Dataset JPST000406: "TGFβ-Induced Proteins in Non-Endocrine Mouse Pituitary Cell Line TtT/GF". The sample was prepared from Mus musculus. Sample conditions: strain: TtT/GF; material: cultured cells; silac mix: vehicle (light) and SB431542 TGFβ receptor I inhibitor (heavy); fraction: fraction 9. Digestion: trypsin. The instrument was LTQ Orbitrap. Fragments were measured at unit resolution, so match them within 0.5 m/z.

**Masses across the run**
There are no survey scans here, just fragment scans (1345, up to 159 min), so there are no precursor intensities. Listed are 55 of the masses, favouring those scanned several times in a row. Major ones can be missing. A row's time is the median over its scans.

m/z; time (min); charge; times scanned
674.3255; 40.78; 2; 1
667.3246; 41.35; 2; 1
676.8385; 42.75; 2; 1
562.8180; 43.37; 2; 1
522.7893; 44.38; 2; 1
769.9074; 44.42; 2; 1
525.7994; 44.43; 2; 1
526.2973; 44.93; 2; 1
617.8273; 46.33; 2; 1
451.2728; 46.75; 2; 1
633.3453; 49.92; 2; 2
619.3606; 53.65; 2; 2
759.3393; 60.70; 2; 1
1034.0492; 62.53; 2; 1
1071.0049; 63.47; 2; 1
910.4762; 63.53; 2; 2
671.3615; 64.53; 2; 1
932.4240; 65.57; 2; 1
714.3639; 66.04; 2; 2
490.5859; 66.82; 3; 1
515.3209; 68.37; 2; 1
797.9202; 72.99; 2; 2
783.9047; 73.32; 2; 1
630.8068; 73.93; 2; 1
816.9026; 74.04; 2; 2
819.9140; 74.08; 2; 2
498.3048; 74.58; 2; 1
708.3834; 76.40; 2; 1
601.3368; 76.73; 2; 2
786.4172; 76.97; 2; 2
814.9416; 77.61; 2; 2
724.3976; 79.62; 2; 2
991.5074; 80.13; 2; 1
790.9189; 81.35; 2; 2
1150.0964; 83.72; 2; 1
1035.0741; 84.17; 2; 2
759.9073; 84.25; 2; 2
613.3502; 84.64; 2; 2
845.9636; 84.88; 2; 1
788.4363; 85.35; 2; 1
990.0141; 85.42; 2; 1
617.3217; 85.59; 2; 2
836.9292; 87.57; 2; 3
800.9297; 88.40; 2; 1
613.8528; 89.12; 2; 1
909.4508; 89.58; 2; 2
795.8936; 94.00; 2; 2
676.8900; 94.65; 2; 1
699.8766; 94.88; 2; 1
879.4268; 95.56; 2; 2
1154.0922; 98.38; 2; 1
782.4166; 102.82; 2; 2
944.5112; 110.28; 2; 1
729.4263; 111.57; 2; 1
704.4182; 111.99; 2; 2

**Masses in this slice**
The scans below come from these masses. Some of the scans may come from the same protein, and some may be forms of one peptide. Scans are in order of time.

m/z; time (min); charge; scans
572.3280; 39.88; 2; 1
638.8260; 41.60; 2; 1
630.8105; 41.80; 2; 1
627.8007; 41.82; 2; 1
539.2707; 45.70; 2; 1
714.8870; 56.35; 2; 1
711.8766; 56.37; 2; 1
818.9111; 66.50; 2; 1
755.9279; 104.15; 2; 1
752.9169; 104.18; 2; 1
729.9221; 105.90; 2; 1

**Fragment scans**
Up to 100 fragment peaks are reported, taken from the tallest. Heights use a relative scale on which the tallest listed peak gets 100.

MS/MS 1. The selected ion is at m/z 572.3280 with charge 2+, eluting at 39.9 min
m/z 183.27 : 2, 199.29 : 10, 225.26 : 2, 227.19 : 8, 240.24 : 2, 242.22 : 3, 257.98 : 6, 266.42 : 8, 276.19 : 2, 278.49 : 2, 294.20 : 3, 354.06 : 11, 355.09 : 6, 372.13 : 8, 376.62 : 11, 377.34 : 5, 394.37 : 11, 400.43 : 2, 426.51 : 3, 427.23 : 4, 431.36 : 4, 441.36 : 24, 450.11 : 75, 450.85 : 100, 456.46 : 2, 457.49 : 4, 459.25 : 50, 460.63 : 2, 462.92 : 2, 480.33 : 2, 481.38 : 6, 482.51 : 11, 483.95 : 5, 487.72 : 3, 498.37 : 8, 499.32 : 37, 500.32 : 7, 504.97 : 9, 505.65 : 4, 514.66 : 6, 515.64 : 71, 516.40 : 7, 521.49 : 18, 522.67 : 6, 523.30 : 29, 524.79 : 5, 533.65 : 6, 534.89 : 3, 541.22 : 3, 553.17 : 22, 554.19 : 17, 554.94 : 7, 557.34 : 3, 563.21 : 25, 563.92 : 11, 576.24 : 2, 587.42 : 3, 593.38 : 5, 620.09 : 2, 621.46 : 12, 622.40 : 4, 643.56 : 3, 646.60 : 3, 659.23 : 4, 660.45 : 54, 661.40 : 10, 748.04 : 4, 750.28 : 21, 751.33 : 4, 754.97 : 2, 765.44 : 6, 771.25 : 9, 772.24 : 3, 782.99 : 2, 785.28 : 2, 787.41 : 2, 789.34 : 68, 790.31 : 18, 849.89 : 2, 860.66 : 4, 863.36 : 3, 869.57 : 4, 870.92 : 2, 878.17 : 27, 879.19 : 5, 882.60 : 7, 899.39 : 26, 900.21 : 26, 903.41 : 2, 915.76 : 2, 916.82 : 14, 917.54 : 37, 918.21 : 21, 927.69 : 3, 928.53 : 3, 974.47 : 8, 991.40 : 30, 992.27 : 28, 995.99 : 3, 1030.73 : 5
Sequences that fit:
- ILQEHEQIK[Label:13C(6)] | confident
Source protein: Eukaryotic translation initiation factor 3 subunit A (Eif3a, P23116)
Matched peaks:
  266.42 y(2)
  394.37 y(3)
  523.30 y(4)
  660.45 y(5)
  789.34 y(6)
  917.54 y(7)
  459.25 y(7)++
  515.64 y(8)++
  227.19 b(2)
  621.46 b(5)
  750.28 b(6)
  878.17 b(7)
  991.40 b(8)
  899.39 y(7)-H2O
  974.47 b(8)-NH3
  199.29 a(2)
  563.21 parent-H2O++
  622.40 b(5) isotope
  661.40 y(5) isotope
  751.33 b(6) isotope
  790.31 y(6) isotope
  879.19 b(7) isotope

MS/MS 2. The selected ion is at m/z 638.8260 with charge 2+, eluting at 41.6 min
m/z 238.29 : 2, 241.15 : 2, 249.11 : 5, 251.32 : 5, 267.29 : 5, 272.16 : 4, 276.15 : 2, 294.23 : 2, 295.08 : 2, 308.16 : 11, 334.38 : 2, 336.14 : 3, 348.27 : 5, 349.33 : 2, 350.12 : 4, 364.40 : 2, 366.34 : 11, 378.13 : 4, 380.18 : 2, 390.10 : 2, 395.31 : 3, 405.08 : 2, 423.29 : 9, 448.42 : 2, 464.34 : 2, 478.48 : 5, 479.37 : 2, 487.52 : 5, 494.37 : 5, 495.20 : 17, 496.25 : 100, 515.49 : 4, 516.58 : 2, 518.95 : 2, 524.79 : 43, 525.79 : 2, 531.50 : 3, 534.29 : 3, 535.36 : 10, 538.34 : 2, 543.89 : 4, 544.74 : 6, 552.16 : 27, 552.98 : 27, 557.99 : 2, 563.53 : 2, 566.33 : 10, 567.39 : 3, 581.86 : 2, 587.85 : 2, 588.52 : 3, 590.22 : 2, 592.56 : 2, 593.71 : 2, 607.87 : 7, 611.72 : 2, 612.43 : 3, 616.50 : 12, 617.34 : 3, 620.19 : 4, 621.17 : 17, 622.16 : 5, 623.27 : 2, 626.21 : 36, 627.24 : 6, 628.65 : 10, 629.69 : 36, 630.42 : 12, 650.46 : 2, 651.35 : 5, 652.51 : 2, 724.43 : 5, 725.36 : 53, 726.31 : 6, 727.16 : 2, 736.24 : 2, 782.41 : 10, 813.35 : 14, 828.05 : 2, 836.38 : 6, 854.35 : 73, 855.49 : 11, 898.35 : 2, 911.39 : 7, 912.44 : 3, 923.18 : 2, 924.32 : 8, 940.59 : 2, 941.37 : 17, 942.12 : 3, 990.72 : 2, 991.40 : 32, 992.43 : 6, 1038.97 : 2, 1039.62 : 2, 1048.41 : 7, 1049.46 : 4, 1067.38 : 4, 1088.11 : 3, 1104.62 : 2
Sequences that fit:
- TAIHEVMEQGR[Label:13C(6)] | confident
Source protein: DNA replication licensing factor MCM3 (Mcm3, P25206)
Matched peaks:
  366.34 y(3)
  495.20 y(4)
  626.21 y(5)
  725.36 y(6)
  854.35 y(7)
  991.40 y(8)
  496.25 y(8)++
  423.29 b(4)
  552.16 b(5)
  651.35 b(6)
  782.41 b(7)
  911.39 b(8)
  836.38 y(7)-H2O
  534.29 b(5)-H2O
  629.69 parent-H2O++
  627.24 y(5) isotope
  652.51 b(6) isotope
  726.31 y(6) isotope
  855.49 y(7) isotope
  912.44 b(8) isotope
  992.43 y(8) isotope

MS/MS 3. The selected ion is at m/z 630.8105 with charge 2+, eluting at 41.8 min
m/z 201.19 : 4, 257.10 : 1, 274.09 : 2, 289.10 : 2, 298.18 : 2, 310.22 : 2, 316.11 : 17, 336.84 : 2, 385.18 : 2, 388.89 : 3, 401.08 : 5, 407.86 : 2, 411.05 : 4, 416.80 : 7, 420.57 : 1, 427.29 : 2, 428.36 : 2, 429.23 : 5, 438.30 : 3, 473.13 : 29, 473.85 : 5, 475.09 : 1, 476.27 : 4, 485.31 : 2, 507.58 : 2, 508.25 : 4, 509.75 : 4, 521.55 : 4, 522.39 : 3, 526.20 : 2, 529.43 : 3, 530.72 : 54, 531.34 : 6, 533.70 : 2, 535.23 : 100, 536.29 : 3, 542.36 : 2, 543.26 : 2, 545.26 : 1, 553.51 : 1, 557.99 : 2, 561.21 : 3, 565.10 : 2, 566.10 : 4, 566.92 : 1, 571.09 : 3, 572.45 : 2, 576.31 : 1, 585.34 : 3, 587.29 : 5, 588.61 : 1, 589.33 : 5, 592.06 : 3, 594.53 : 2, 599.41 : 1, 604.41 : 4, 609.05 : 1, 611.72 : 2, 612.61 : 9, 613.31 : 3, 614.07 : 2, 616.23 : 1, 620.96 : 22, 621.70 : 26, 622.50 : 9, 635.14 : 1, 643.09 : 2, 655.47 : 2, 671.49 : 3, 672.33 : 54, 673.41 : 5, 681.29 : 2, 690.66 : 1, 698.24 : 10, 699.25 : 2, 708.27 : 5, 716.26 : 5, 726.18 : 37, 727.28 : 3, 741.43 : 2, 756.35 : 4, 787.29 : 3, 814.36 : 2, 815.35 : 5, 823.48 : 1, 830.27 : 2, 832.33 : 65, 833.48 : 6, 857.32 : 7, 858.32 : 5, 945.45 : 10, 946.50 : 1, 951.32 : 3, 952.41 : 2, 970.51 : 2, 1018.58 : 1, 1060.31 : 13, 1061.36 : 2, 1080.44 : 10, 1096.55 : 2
Sequences that fit:
- SLDIC[Carbamidomethyl]HPQER[Label:13C(6)] | confident
Source protein: Acyl-coenzyme A thioesterase 9, mitochondrial (Acot9, Q9R0X4) (or a close relative)
Matched peaks:
  438.30 y(3)
  535.23 y(4)
  672.33 y(5)
  832.33 y(6)
  945.45 y(7)
  473.13 y(7)++
  1060.31 y(8)
  530.72 y(8)++
  587.29 y(9)++
  201.19 b(2)
  316.11 b(3)
  429.23 b(4)
  589.33 b(5)
  726.18 b(6)
  951.32 b(8)
  1080.44 b(9)
  815.35 y(6)-NH3
  298.18 b(3)-H2O
  708.27 b(6)-H2O
  561.21 a(5)
  698.24 a(6)
  621.70 parent-H2O++
  536.29 y(4) isotope
  673.41 y(5) isotope
  727.28 b(6) isotope
  833.48 y(6) isotope
  946.50 y(7) isotope
  952.41 b(8) isotope
  1061.36 y(8) isotope

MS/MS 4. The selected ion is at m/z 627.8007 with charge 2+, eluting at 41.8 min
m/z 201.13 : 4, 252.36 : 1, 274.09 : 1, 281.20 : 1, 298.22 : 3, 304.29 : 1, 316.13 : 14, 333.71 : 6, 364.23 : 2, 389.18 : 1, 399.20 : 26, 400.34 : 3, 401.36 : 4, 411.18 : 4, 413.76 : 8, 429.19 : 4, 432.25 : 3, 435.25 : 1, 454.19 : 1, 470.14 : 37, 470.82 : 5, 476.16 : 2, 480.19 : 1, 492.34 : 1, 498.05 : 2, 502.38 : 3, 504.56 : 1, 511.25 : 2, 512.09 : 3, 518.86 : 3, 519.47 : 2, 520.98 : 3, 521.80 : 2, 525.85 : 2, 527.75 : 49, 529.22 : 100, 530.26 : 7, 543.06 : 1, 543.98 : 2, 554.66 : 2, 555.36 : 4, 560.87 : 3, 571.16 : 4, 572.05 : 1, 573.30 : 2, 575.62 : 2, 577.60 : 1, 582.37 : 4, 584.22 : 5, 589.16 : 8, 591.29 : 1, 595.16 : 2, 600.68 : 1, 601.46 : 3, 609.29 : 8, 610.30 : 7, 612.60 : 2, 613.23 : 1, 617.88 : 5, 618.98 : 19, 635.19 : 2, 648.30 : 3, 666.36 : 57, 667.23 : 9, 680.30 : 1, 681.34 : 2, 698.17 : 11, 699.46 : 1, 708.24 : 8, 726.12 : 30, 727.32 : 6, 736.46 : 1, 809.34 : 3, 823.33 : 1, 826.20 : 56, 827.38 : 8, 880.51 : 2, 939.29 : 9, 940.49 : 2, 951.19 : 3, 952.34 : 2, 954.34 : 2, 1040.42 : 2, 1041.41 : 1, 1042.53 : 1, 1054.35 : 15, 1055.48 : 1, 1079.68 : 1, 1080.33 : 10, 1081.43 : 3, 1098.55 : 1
Against scan 3, the neutral mass is about 6.02 Da lighter. Recurring here: scan 3's b(2), b(3), b(4), b(5), b(6), b(8) and b(9). Moved by the same mass: scan 3's y(3) to 432.25, y(4) to 529.22, y(5) to 666.36, y(6) to 826.20, y(7) to 939.29.
Sequences that fit:
- SLDIC[Carbamidomethyl]HPQER | confident
Source protein: Acyl-coenzyme A thioesterase 9, mitochondrial (Acot9, Q9R0X4) (or a close relative)
Matched peaks:
  432.25 y(3)
  529.22 y(4)
  666.36 y(5)
  333.71 y(5)++
  826.20 y(6)
  413.76 y(6)++
  939.29 y(7)
  470.14 y(7)++
  1054.35 y(8)
  527.75 y(8)++
  584.22 y(9)++
  201.13 b(2)
  316.13 b(3)
  429.19 b(4)
  589.16 b(5)
  726.12 b(6)
  951.19 b(8)
  1080.33 b(9)
  511.25 y(4)-H2O
  512.09 y(4)-NH3
  648.30 y(5)-H2O
  809.34 y(6)-NH3
  298.22 b(3)-H2O
  411.18 b(4)-H2O
  571.16 b(5)-H2O
  708.24 b(6)-H2O
  698.17 a(6)
  618.98 parent-H2O++
  530.26 y(4) isotope
  572.05 b(5)-H2O isotope
  667.23 y(5) isotope
  827.38 y(6) isotope
  952.34 b(8) isotope
  1055.48 y(8) isotope
  1081.43 b(9) isotope

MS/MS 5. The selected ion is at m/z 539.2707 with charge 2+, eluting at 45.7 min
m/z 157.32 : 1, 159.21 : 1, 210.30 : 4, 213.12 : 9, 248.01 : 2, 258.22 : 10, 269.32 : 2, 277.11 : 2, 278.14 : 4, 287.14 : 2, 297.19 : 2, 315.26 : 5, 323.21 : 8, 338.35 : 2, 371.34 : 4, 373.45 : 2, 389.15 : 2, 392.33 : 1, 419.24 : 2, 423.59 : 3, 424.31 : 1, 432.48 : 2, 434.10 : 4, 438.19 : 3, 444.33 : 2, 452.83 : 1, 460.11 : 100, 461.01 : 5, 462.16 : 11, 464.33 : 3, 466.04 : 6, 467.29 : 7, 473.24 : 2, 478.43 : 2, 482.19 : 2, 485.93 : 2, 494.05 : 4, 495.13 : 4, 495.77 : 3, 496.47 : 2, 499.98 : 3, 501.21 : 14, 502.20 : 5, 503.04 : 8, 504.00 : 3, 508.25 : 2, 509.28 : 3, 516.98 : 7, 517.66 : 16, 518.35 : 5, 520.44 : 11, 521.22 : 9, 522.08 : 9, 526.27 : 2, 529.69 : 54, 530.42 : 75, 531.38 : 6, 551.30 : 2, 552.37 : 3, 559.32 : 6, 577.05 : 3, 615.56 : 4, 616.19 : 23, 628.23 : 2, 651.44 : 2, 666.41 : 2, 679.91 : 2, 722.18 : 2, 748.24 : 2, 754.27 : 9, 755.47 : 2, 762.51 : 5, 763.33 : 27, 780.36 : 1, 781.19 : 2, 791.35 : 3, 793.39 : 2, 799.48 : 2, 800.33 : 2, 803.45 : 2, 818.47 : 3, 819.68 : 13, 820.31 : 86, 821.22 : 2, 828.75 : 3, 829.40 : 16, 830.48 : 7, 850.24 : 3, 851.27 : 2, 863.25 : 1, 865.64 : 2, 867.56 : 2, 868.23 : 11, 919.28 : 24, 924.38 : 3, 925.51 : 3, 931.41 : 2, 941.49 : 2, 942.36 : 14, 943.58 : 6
Sequences that fit:
- SAVGFDYQGK[Label:13C(6)] | confident
Source protein: Src substrate cortactin (Cttn, Q60598)
Matched peaks:
  501.21 y(4)
  616.19 y(5)
  763.33 y(6)
  820.31 y(7)
  919.28 y(8)
  460.11 y(8)++
  258.22 b(3)
  462.16 b(5)
  868.23 b(8)
  850.24 b(8)-H2O
  287.14 a(4)
  530.42 parent-H2O++
  502.20 y(4) isotope
  821.22 y(7) isotope

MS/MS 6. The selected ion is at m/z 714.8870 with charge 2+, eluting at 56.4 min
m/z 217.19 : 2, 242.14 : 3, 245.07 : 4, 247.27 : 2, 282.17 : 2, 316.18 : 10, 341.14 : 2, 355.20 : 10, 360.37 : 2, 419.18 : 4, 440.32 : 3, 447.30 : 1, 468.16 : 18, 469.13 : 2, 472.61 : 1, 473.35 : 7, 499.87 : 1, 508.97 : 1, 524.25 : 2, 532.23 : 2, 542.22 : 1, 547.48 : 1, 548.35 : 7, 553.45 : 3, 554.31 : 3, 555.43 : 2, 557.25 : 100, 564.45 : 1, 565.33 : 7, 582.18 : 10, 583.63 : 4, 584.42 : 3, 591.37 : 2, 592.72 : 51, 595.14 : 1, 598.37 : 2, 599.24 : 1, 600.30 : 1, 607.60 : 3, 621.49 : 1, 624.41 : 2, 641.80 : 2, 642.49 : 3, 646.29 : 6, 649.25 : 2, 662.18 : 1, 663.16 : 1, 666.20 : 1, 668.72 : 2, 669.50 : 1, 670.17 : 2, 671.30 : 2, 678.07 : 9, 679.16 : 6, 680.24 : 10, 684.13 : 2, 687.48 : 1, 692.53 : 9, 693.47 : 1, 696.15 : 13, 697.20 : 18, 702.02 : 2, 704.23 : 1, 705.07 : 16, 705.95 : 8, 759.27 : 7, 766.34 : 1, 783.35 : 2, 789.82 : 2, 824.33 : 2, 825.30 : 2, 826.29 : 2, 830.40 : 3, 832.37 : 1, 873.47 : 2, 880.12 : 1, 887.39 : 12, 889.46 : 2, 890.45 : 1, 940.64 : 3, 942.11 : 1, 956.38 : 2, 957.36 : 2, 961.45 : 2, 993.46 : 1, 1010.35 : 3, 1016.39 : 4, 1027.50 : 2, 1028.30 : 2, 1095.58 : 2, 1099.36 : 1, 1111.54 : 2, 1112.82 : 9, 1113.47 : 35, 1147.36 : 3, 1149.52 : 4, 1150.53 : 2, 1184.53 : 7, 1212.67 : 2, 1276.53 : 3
Sequences that fit:
- MLAPEGALNIHEK[Label:13C(6)] | confident
Source protein: Phosphatidylinositol transfer protein alpha isoform (Pitpna, P53810)
Matched peaks:
  419.18 y(3)
  532.23 y(4)
  646.29 y(5)
  759.27 y(6)
  830.40 y(7)
  887.39 y(8)
  1016.39 y(9)
  1113.47 y(10)
  557.25 y(10)++
  1184.53 y(11)
  592.72 y(11)++
  245.07 b(2)
  316.18 b(3)
  670.17 b(7)
  1010.35 b(10)
  1147.36 b(11)
  1276.53 b(12)
  524.25 b(5)-H2O
  582.18 b(6)-NH3

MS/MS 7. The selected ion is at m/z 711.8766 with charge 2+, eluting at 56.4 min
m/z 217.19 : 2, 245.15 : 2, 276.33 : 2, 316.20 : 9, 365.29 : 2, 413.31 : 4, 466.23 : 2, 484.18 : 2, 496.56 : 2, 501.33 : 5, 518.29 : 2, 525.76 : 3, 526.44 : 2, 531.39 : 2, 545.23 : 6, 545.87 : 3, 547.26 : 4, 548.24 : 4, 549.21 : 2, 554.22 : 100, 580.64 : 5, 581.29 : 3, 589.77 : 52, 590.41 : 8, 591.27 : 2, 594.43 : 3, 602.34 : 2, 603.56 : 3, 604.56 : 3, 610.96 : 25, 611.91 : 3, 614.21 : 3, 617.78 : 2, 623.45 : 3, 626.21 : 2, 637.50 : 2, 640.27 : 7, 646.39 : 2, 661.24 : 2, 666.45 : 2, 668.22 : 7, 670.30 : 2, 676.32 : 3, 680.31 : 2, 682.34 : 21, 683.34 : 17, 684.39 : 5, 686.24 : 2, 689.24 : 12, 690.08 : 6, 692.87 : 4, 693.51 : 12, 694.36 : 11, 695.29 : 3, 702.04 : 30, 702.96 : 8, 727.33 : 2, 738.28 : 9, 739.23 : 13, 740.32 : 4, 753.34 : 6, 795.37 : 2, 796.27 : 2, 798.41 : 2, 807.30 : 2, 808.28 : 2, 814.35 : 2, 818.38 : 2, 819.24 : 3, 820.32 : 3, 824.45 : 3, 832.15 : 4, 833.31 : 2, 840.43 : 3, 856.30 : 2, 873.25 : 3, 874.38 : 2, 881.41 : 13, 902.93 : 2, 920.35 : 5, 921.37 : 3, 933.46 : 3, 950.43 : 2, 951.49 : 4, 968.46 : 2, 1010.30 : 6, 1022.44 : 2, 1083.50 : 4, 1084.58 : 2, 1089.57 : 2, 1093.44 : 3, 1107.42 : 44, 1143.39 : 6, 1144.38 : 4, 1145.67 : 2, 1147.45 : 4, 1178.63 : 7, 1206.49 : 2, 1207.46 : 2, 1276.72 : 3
Compared with scan 6, this peptide measures about 6.02 Da lighter. Shared peaks include that scan's b(2), b(3), b(7), b(11) and b(12). Shifted by that mass: scan 6's y(5) to 640.27, y(6) to 753.34, y(7) to 824.45, y(8) to 881.41, y(10) to 1107.42.
Sequences that fit:
- MLAPEGALNIHEK | confident
Source protein: Phosphatidylinositol transfer protein alpha isoform (Pitpna, P53810)
Matched peaks:
  640.27 y(5)
  753.34 y(6)
  824.45 y(7)
  881.41 y(8)
  1107.42 y(10)
  554.22 y(10)++
  1178.63 y(11)
  589.77 y(11)++
  245.15 b(2)
  316.20 b(3)
  670.30 b(7)
  1147.45 b(11)
  1276.72 b(12)

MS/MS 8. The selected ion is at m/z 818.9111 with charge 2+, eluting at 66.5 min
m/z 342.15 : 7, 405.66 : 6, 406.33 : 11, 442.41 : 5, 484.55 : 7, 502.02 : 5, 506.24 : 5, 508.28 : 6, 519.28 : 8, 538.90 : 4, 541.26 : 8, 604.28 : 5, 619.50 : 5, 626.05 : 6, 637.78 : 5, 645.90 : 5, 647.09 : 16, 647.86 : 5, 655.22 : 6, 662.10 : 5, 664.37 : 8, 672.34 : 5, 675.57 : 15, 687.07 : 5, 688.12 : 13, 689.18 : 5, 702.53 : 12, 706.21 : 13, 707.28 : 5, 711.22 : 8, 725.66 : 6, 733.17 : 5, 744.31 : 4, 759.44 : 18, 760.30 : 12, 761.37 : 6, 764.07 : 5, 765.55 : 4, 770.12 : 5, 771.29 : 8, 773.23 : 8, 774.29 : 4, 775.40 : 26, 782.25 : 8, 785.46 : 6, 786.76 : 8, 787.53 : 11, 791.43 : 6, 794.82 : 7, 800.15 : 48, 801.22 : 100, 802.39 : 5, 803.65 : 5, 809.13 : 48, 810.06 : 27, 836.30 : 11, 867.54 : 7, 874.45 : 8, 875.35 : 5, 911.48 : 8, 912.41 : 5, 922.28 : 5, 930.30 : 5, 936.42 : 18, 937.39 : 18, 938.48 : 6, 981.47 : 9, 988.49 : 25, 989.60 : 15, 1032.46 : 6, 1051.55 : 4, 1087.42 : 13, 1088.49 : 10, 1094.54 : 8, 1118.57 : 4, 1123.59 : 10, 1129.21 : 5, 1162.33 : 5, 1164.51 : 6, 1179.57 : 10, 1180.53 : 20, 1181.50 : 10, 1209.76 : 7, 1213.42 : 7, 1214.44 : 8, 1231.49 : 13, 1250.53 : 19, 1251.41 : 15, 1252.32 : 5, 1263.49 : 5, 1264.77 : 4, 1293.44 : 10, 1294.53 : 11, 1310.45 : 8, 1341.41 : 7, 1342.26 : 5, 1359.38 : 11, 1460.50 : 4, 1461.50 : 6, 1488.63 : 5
Sequences that fit:
- YYTDLNGYQIQPR[Label:13C(6)] | confident
Source protein: Alpha-mannosidase 2 (Man2a1, P27046)
Matched peaks:
  406.33 y(3)
  519.28 y(4)
  647.09 y(5)
  981.47 y(8)
  1094.54 y(9)
  1310.45 y(11)
  770.12 b(6)
  1231.49 b(10)
  1359.38 b(11)
  1293.44 y(11)-NH3
  1213.42 b(10)-H2O
  1214.44 b(10)-NH3
  1341.41 b(11)-H2O
  1342.26 b(11)-H2O isotope

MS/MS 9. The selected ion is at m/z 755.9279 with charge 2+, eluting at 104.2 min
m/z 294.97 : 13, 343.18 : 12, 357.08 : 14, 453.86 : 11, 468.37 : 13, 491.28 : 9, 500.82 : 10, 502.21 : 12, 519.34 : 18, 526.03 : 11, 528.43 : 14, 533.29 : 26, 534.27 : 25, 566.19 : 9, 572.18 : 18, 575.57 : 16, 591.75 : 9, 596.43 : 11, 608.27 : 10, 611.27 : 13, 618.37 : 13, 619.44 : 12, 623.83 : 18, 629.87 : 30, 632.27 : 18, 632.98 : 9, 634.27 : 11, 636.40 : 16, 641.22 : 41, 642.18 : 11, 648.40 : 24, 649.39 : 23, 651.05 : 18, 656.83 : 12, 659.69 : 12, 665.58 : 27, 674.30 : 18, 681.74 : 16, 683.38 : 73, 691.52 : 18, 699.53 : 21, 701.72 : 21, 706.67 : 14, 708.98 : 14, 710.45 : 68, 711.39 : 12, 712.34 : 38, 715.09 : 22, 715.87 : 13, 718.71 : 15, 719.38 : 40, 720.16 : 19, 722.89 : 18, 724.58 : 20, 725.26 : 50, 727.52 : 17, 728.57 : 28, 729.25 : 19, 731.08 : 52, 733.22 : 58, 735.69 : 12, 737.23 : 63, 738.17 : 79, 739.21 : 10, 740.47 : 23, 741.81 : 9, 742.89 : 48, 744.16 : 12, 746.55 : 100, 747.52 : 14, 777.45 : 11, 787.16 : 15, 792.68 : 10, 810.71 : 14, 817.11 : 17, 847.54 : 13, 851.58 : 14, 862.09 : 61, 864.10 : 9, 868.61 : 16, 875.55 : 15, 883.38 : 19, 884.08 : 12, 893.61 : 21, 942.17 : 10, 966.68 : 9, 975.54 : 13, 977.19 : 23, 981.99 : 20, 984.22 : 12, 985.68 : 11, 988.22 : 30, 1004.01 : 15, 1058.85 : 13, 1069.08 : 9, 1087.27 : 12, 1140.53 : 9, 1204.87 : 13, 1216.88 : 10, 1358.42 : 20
Sequences that fit:
- FFEVILIDPFHK[Label:13C(6)] | fairly confident
Source protein: Large ribosomal subunit protein eL15 (Rpl15, Q9CZM2)
Matched peaks:
  988.22 y(8)
  1087.27 y(9)
  294.97 b(2)
  862.09 b(7)
  977.19 b(8)
  1358.42 b(11)
  731.08 b(6)-H2O
  746.55 parent-H2O++

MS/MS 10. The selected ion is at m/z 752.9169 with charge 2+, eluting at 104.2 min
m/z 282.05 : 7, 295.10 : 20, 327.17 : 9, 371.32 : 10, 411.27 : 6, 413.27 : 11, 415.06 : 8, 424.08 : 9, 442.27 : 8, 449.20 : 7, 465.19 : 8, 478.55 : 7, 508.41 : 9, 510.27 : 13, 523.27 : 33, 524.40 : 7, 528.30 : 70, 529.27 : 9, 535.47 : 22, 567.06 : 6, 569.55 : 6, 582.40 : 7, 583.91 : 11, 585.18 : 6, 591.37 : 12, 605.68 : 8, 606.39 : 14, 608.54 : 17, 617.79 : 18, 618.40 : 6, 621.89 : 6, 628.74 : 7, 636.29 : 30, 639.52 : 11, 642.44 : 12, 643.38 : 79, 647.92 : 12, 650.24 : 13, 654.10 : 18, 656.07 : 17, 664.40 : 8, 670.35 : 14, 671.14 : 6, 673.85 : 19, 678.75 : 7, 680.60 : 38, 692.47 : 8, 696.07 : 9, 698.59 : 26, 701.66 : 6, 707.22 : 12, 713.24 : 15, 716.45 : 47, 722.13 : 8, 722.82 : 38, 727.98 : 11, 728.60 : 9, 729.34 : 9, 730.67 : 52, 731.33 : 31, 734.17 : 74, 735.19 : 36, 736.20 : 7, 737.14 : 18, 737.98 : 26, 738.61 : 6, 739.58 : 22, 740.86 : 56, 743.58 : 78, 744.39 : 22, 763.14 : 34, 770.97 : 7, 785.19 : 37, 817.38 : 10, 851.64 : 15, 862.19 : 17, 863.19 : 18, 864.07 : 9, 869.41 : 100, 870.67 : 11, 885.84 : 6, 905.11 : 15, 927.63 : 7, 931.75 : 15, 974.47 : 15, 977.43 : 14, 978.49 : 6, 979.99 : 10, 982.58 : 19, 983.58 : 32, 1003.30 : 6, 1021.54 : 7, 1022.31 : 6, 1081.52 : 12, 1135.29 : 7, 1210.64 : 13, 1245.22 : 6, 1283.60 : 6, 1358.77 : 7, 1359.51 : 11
Relative to scan 9, this peptide measures about 6.02 Da lighter. The peaks in common include scan 9's b(2), b(8) and b(11). Shifted by that mass: that scan's y(8) to 982.58, y(9) to 1081.52.
Sequences that fit:
- FFEVILIDPFHK | confident
Source protein: Large ribosomal subunit protein eL15 (Rpl15, Q9CZM2)
Matched peaks:
  528.30 y(4)
  643.38 y(5)
  869.41 y(7)
  982.58 y(8)
  1081.52 y(9)
  1210.64 y(10)
  295.10 b(2)
  424.08 b(3)
  523.27 b(4)
  636.29 b(5)
  977.43 b(8)
  1358.77 b(11)
  413.27 y(3)-H2O
  510.27 y(4)-H2O
  618.40 b(5)-H2O
  731.33 b(6)-H2O
  743.58 parent-H2O++
  524.40 b(4) isotope
  529.27 y(4) isotope
  978.49 b(8) isotope

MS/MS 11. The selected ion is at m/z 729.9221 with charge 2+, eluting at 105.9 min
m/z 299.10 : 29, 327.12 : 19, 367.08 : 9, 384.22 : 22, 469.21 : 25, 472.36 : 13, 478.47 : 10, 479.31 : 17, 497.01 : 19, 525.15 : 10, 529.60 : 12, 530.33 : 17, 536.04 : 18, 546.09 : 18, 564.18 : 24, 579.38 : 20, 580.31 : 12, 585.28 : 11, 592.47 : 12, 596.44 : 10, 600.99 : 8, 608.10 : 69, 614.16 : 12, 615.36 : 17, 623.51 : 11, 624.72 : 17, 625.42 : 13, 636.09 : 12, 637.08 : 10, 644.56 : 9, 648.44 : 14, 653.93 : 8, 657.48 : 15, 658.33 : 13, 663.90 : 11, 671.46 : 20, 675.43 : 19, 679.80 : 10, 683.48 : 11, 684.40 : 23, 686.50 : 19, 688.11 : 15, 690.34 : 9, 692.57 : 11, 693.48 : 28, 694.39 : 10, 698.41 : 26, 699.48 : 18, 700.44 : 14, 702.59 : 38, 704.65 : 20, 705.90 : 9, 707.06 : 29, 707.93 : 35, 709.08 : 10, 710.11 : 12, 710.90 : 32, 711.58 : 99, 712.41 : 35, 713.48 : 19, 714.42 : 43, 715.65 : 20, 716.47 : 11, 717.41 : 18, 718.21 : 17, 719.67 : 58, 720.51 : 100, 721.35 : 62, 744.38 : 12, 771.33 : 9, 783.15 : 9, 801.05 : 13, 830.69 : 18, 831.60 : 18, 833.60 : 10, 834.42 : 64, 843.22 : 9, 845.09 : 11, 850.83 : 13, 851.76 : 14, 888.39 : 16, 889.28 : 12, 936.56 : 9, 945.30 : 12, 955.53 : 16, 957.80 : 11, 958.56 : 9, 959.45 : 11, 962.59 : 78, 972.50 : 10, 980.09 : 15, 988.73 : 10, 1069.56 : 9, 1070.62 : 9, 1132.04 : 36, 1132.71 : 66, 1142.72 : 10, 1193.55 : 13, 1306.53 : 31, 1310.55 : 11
Sequences that fit:
- YYGLQILENVIK[Label:13C(6)] | confident
Source protein: Exportin-1 (Xpo1, Q6P5F9)
Matched peaks:
  479.31 y(4)
  834.42 y(7)
  962.59 y(8)
  1132.71 y(10)
  648.44 y(11)++
  327.12 b(2)
  384.22 b(3)
  497.01 b(4)
  1193.55 b(10)
  1306.53 b(11)
  299.10 a(2)
  469.21 a(4)
  608.10 y(5) or b(5)-NH3
  720.51 parent-H2O++

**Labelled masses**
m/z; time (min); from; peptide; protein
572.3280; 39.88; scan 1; ILQEHEQIK[Label:13C(6)]; Eif3a
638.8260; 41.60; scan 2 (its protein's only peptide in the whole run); TAIHEVMEQGR[Label:13C(6)]; Mcm3 (rests on one peptide)
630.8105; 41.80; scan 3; SLDIC[Carbamidomethyl]HPQER[Label:13C(6)]; Acot9 (or a close relative)
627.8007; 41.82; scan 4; SLDIC[Carbamidomethyl]HPQER; Acot9 (or a close relative)
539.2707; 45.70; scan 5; SAVGFDYQGK[Label:13C(6)]; Cttn
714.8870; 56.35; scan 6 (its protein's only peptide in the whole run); MLAPEGALNIHEK[Label:13C(6)]; Pitpna (rests on one peptide)
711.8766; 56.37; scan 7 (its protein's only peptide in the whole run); MLAPEGALNIHEK; Pitpna (rests on one peptide)
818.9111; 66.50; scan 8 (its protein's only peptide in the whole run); YYTDLNGYQIQPR[Label:13C(6)]; Man2a1 (rests on one peptide)
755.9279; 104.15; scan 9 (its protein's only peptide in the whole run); FFEVILIDPFHK[Label:13C(6)]; Rpl15 (rests on one peptide)
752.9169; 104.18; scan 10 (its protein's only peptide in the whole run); FFEVILIDPFHK; Rpl15 (rests on one peptide)
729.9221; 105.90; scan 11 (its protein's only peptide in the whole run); YYGLQILENVIK[Label:13C(6)]; Xpo1 (rests on one peptide)